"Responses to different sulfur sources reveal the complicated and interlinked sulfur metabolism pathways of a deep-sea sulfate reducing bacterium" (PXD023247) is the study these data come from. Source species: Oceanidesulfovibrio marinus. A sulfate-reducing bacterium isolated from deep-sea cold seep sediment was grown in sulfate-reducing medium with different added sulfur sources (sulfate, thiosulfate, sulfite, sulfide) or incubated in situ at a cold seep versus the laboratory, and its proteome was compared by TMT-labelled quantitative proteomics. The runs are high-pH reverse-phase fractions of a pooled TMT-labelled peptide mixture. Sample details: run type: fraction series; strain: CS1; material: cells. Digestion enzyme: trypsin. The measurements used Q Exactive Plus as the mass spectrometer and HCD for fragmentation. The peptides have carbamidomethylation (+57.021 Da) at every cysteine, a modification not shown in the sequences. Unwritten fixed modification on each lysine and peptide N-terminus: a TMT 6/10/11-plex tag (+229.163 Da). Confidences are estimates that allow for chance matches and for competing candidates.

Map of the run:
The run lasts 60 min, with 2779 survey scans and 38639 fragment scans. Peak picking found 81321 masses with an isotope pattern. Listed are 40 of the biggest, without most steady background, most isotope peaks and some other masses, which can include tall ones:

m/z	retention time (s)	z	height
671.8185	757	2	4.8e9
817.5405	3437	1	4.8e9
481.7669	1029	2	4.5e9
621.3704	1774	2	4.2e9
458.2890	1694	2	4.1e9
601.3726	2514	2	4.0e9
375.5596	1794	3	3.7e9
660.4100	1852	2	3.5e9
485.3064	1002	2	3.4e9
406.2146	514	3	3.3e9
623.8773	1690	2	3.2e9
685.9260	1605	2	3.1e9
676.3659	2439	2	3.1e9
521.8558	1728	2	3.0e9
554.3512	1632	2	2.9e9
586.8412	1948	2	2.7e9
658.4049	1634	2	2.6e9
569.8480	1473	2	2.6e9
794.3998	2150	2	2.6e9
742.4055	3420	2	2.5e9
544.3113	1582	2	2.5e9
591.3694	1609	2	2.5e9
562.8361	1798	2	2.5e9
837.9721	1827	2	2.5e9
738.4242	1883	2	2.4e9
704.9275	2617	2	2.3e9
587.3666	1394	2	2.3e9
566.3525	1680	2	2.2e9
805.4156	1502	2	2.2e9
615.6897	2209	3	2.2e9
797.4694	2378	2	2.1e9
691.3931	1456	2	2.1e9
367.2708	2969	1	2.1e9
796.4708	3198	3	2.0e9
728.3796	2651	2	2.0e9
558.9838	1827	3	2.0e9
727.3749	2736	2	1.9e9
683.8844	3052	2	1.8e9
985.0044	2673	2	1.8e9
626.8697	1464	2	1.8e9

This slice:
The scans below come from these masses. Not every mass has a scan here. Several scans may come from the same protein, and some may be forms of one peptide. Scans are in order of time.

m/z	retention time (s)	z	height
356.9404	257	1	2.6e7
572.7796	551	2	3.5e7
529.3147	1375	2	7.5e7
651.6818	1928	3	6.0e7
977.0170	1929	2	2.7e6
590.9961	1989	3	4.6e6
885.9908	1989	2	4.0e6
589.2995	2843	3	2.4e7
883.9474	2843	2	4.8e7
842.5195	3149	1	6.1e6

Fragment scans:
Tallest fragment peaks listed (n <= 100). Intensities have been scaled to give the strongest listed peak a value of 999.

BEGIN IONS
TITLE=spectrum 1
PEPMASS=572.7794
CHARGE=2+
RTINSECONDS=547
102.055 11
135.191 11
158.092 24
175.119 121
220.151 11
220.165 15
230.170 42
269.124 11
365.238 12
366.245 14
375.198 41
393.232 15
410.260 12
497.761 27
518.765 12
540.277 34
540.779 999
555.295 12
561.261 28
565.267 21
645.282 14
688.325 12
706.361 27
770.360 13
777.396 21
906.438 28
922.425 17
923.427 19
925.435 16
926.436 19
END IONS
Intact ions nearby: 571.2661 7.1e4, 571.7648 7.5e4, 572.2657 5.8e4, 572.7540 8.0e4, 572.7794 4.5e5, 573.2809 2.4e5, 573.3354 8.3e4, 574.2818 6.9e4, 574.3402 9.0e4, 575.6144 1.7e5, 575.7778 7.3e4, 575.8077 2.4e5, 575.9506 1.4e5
Call: YTM[Oxidation]EAER (prob. 90%)
Source protein: Methyl-accepting transducer domain-containing protein (E8L03_04810, A0ABX6NE01)
Peaks accounted for: 540.78 precursor-CH4SO++, 175.12 y1, 230.17 intact tag, 375.20 y3, 906.44 b6-CH4SO, 706.36 b4-CH4SO, 158.09 y1-NH3, 777.40 b5-CH4SO, 393.23 b1, 770.36 b4, 688.33 y6-CH4SO, 365.24 a1, 102.06 E immonium

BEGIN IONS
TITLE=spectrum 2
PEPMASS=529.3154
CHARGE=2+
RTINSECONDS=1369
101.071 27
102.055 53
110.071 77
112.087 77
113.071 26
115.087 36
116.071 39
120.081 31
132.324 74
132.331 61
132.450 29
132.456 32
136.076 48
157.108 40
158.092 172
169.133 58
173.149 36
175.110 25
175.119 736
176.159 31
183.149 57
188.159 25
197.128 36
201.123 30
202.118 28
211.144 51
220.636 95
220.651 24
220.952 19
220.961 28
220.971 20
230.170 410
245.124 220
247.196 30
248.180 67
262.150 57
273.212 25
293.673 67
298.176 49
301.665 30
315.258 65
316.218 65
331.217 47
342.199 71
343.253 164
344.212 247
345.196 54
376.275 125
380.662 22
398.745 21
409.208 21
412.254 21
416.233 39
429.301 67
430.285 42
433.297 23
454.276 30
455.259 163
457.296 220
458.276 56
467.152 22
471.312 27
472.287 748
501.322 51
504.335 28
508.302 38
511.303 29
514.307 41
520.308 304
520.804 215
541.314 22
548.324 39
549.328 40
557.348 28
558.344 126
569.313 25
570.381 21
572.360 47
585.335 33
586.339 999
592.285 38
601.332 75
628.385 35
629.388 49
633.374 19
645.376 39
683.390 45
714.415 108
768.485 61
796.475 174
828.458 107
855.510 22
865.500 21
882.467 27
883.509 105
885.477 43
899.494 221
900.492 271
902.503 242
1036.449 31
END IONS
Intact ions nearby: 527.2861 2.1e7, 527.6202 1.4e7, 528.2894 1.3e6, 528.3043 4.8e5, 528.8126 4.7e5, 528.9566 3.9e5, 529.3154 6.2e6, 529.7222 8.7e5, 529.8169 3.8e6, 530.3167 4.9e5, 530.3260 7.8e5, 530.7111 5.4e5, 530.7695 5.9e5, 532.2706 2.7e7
Call: NLEPLSR (prob. 99%)
Source protein: Methyl-accepting transducer domain-containing protein (E8L03_04810, A0ABX6NE01)
Peaks accounted for: 586.34 b3, 472.29 y4, 175.12 y1, 230.17 intact tag, 520.31 precursor-H2O++, 344.21 b1, 245.12 y2-NH3, 457.30 b2, 520.80 precursor-NH3++, 796.48 b5, 158.09 y1-NH3, 455.26 y4-NH3, 558.34 a3, 714.42 y6, 883.51 b6, 112.09 R-NH3 immonium, 601.33 y5, 429.30 a2, 316.22 a1, 768.49 a5, 262.15 y2, 183.15 int PL-CO, 102.06 E immonium, 211.14 int PL, 298.18 int PLS, 683.39 b4, 157.11 y1-H2O, 201.12 int LS, 454.28 y4-H2O, 569.31 b3-NH3, 855.51 a6, 865.50 b6-H2O

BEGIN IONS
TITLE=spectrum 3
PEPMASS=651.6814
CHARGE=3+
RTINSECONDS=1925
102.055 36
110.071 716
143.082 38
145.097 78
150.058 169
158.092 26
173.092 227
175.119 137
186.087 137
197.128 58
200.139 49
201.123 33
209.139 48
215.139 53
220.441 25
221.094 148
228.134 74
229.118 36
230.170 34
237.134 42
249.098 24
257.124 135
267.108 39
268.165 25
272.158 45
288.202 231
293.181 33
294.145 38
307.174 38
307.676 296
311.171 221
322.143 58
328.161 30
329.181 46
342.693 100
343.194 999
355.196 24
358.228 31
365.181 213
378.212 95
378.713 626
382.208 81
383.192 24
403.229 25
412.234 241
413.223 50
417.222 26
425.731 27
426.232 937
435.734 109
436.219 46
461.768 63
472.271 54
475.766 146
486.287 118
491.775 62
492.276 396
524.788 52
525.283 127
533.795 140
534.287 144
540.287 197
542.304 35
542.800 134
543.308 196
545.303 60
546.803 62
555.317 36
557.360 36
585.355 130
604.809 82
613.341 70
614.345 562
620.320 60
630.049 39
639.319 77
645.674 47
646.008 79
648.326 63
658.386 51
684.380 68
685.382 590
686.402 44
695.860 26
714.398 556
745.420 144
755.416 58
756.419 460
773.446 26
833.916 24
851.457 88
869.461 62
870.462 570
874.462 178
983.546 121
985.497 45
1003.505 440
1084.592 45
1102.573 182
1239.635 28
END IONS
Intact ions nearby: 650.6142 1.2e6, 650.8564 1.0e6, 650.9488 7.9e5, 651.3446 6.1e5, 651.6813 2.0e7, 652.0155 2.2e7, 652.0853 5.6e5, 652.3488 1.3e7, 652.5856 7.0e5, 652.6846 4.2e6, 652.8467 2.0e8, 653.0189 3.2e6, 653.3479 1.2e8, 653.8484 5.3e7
Call: QQVEHVEESLQELR (prob. 99%)
Source protein: Methyl-accepting transducer domain-containing protein (E8L03_04810, A0ABX6NE01)
Peaks accounted for: 426.23 b5++, 110.07 H immonium, 714.40 b4, 1003.51 y8, 288.20 y2, 311.17 int SLQ-H2O, 540.29 b7++, 1102.57 y9, 874.46 y7, 475.77 b6++, 745.42 y6, 175.12 y1, 585.36 b3, 486.29 b2, 851.46 b5, 604.81 b8++, 646.01 precursor-NH3+++, 639.32 b9-H2O++, 648.33 b9++, 620.32 y10++, 545.30 y4, 658.39 y5, 645.67 precursor-H2O+++, 329.18 int SLQ, 985.50 y8-H2O, 686.40 a4, 557.36 a3, 102.06 E immonium, 230.17 intact tag, 358.23 b1, 1239.64 y10, 695.86 b10-H2O++, 158.09 y1-NH3, 417.22 b5-H2O++

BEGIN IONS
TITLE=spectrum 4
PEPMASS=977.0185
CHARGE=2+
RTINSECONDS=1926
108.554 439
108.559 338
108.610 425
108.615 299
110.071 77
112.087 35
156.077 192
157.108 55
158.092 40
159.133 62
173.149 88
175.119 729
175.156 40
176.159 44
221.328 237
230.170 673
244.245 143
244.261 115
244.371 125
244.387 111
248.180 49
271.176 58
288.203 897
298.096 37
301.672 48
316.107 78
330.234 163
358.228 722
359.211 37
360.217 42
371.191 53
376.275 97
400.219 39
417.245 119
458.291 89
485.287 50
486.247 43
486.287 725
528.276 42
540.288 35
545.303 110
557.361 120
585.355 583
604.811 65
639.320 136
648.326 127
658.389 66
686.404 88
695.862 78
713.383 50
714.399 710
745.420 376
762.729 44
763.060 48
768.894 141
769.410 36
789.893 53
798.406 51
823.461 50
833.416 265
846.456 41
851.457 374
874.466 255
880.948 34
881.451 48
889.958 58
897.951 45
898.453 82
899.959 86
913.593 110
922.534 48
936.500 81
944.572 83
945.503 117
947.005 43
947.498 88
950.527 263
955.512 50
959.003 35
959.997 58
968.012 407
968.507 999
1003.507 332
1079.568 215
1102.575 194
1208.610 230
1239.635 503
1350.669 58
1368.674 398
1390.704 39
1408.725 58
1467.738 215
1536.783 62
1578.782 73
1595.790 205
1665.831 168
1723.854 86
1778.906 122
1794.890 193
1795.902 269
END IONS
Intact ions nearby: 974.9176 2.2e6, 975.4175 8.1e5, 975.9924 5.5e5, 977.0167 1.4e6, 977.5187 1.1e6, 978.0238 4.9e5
The same neutral mass as scan 3, at another charge and at about the same time. The peaks in common include scan 3's y2, y4, y5, y6, y7, y8, y9 and y10.
Call: QQVEHVEESLQELR (prob. 99%)
Source protein: Methyl-accepting transducer domain-containing protein (E8L03_04810, A0ABX6NE01)
Peaks accounted for: 968.51 precursor-NH3++, 288.20 y2, 175.12 y1, 486.29 b2, 358.23 b1, 714.40 b4, 230.17 intact tag, 585.36 b3, 1239.64 y10, 968.01 precursor-H2O++, 1368.67 y11, 745.42 y6, 851.46 b5, 1003.51 y8, 833.42 b12++, 950.53 b6, 874.47 y7, 1208.61 b8, 1467.74 y12, 1079.57 b7, 1595.79 y13, 1102.58 y9, 1665.83 b12, 330.23 a1, 768.89 b11++, 639.32 b9-H2O++, 648.33 b9++, 1778.91 b13, 557.36 a3, 417.25 y3, 545.30 y4, 458.29 a2, 686.40 a4, 695.86 b10-H2O++, 110.07 H immonium, 1578.78 y13-NH3, 658.39 y5, 604.81 b8++, 1536.78 b11, 1408.73 b10, 271.18 y2-NH3, 889.96 b13++, 1350.67 y11-H2O, 157.11 y1-H2O, 789.89 y13-NH3++, 371.19 int LQE, 798.41 y13++, 823.46 a5, 881.45 b13-NH3++, 922.53 a6, 528.28 y4-NH3, 158.09 y1-NH3, 1390.70 b10-H2O, 400.22 y3-NH3, 112.09 R-NH3 immonium, 540.29 b7++, 880.95 b13-H2O++

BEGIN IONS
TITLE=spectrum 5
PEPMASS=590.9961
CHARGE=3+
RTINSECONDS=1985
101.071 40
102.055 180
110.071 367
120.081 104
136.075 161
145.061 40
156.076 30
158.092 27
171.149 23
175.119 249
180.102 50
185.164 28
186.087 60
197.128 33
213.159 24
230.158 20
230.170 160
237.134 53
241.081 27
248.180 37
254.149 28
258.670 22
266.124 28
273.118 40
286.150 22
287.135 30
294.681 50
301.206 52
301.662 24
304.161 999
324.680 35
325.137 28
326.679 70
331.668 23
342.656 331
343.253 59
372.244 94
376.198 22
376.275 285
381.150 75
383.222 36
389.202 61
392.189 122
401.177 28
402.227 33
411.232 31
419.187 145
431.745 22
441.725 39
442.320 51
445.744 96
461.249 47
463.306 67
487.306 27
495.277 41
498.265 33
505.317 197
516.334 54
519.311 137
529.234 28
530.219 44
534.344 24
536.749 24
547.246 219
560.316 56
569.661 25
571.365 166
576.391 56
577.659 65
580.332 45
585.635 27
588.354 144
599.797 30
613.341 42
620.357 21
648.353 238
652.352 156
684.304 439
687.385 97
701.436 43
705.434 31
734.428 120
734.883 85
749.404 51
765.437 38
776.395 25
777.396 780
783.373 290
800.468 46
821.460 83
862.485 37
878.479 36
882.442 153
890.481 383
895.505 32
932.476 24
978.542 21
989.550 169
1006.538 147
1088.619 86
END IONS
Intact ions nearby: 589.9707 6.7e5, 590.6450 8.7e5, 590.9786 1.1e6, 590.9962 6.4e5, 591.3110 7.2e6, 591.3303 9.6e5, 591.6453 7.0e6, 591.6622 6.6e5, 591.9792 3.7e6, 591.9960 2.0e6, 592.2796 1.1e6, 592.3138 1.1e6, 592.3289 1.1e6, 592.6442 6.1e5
Call: IVEYSGQIM[Oxidation]EK (prob. 99%)
Source protein: Methyl-accepting transducer domain-containing protein (E8L03_04810, A0ABX6NE01)
Peaks accounted for: 376.28 y1, 505.32 y2, 102.06 E immonium, 571.37 b3, 136.08 Y immonium, 230.17 intact tag, 652.35 y3, 1006.54 b7, 588.35 y3-CH4SO, 734.43 b4, 821.46 b5, 326.68 y3++, 343.25 b1, 442.32 b2, 294.68 y3-CH4SO++, 701.44 y4-CH4SO, 101.07 Q immonium, 765.44 y4, 383.22 y4++, 878.48 b6, 487.31 y2-H2O, 569.66 precursor-CH4SO+++, 978.54 a7

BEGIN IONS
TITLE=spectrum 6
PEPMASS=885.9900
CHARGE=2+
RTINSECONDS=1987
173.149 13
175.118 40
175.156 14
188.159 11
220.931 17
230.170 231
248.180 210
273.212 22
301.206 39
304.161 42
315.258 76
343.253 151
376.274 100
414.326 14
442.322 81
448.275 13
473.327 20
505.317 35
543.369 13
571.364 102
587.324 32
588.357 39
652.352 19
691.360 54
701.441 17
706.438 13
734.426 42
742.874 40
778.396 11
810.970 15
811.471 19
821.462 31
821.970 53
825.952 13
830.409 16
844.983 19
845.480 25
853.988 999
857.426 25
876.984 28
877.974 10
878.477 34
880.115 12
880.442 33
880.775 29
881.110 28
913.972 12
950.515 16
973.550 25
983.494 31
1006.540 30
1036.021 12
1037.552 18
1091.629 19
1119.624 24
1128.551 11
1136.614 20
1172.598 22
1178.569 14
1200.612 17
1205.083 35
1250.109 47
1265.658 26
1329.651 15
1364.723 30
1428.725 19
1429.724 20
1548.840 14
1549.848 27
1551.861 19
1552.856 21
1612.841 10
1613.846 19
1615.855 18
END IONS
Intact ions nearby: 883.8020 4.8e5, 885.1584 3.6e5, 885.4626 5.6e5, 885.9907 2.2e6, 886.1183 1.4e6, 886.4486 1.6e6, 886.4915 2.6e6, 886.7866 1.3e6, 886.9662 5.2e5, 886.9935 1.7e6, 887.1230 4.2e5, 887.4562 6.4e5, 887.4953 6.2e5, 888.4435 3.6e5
The same neutral mass as scan 5, in a different charge state and at about the same time. The peaks in common include that scan's b3, b4, b5, b6, b7, y1, y2 and y3.
Call: IVEYSGQIM[Oxidation]EK (prob. 99%)
Source protein: Methyl-accepting transducer domain-containing protein (E8L03_04810, A0ABX6NE01)
Peaks accounted for: 853.99 precursor-CH4SO++, 230.17 intact tag, 343.25 b1, 571.36 b3, 376.27 y1, 442.32 b2, 315.26 a1, 734.43 b4, 588.36 y3-CH4SO, 505.32 y2, 878.48 b6, 821.46 b5, 1006.54 b7, 1364.72 y10-CH4SO, 876.98 precursor-H2O++, 1265.66 y9-CH4SO, 973.55 y7-CH4SO, 1119.62 b8, 1136.61 y8-CH4SO, 1429.72 y10 isotope, 1428.73 y10, 1091.63 a8, 652.35 y3, 1037.55 y7, 1200.61 y8, 701.44 y4-CH4SO, 950.52 y6, 1329.65 y9, 414.33 a2, 543.37 a3

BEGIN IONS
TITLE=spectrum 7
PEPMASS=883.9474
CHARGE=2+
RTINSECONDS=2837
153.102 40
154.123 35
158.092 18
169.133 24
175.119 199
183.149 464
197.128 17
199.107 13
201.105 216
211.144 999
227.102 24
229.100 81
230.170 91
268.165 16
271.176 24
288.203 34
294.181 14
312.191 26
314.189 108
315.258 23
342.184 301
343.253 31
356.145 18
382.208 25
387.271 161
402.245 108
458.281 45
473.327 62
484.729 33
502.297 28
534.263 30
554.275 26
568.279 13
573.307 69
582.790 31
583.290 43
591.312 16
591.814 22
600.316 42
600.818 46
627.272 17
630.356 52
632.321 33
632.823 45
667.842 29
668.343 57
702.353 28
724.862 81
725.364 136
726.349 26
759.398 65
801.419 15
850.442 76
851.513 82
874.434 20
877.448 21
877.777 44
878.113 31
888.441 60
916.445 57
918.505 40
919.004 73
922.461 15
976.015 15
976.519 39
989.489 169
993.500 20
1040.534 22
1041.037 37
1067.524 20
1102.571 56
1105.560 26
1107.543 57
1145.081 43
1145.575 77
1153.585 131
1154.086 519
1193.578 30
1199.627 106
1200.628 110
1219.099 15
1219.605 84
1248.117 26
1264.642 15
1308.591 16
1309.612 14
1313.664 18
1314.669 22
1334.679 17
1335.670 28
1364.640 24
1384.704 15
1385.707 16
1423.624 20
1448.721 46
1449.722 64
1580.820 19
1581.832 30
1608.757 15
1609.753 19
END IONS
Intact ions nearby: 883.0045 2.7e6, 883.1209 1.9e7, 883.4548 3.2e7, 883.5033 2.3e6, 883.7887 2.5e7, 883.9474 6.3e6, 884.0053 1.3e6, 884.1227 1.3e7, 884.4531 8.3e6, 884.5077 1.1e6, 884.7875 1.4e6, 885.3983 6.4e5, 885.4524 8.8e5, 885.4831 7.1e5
Call: IDDEVDSVFDNIR via the M+1 peak (prob. 90%)
Source protein: Methyl-accepting transducer domain-containing protein (E8L03_04810, A0ABX6NE01)
Peaks accounted for: 175.12 y1, 402.25 y3, 230.17 intact tag, 850.44 y7, 573.31 b3, 916.45 b6, 458.28 b2, 288.20 y2, 343.25 b1, 1193.58 y10, 702.35 b4, 382.21 y6++, 271.18 y2-NH3, 1364.64 b10, 315.26 a1, 874.43 precursor-H2O++, 1423.62 y12, 158.09 y1-NH3, 801.42 b5

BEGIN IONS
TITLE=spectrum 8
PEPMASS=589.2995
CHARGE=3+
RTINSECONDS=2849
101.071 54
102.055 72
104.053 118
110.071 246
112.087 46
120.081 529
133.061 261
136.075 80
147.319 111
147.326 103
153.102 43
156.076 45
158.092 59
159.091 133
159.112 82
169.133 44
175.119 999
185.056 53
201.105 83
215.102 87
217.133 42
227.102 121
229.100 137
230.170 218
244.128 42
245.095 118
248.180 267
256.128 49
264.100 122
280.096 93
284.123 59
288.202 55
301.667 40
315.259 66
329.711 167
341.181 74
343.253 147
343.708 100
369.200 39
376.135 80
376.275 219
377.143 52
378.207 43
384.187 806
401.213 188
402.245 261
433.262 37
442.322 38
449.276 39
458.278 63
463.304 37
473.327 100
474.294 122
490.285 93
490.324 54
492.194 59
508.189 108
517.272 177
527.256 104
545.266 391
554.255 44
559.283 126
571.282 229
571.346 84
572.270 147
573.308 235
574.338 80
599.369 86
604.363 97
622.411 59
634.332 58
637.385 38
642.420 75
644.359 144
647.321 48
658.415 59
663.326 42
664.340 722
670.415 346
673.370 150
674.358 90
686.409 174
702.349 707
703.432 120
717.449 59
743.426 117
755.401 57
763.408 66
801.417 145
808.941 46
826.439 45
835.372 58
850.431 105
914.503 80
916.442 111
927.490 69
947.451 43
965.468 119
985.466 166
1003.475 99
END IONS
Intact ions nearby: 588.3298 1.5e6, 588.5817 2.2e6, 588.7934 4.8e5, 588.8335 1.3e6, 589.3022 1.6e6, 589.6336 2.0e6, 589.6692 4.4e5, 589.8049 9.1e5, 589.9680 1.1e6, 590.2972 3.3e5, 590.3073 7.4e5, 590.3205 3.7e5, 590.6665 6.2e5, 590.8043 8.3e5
Call: IDDEVDSVFDNIR (prob. 99%)
Source protein: Methyl-accepting transducer domain-containing protein (E8L03_04810, A0ABX6NE01)
Peaks accounted for: 175.12 y1, 664.34 y5, 702.35 b4, 120.08 F immonium, 402.25 y3, 573.31 b3, 230.17 intact tag, 517.27 y4, 985.47 b7-H2O, 343.25 b1, 801.42 b5, 965.47 y8, 916.44 b6, 1003.48 b7, 674.36 a4, 102.06 E immonium, 763.41 y6, 315.26 a1, 458.28 b2, 158.09 y1-NH3, 288.20 y2, 377.14 int FDN, 112.09 R-NH3 immonium, 947.45 y8-H2O

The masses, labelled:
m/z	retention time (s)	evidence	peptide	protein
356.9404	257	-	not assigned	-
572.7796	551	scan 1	YTM[Oxidation]EAER	Methyl-accepting transducer domain-containing protein (A0ABX6NE01)
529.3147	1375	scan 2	NLEPLSR	Methyl-accepting transducer domain-containing protein (A0ABX6NE01)
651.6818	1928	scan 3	QQVEHVEESLQELR	Methyl-accepting transducer domain-containing protein (A0ABX6NE01)
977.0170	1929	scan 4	QQVEHVEESLQELR	Methyl-accepting transducer domain-containing protein (A0ABX6NE01)
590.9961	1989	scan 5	IVEYSGQIM[Oxidation]EK	Methyl-accepting transducer domain-containing protein (A0ABX6NE01)
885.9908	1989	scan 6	IVEYSGQIM[Oxidation]EK	Methyl-accepting transducer domain-containing protein (A0ABX6NE01)
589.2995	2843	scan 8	IDDEVDSVFDNIR	Methyl-accepting transducer domain-containing protein (A0ABX6NE01)
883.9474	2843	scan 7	IDDEVDSVFDNIR via the M+1 peak	Methyl-accepting transducer domain-containing protein (A0ABX6NE01)
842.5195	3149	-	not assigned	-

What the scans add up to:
- Scans 1, 2, 3, 4, 5, 6, 7 and 8: 5 peptides of Methyl-accepting transducer domain-containing protein (E8L03_04810, A0ABX6NE01). These scans cover residues 165-175, 228-234, 255-268, 486-498 and 562-568 of its 606 residues.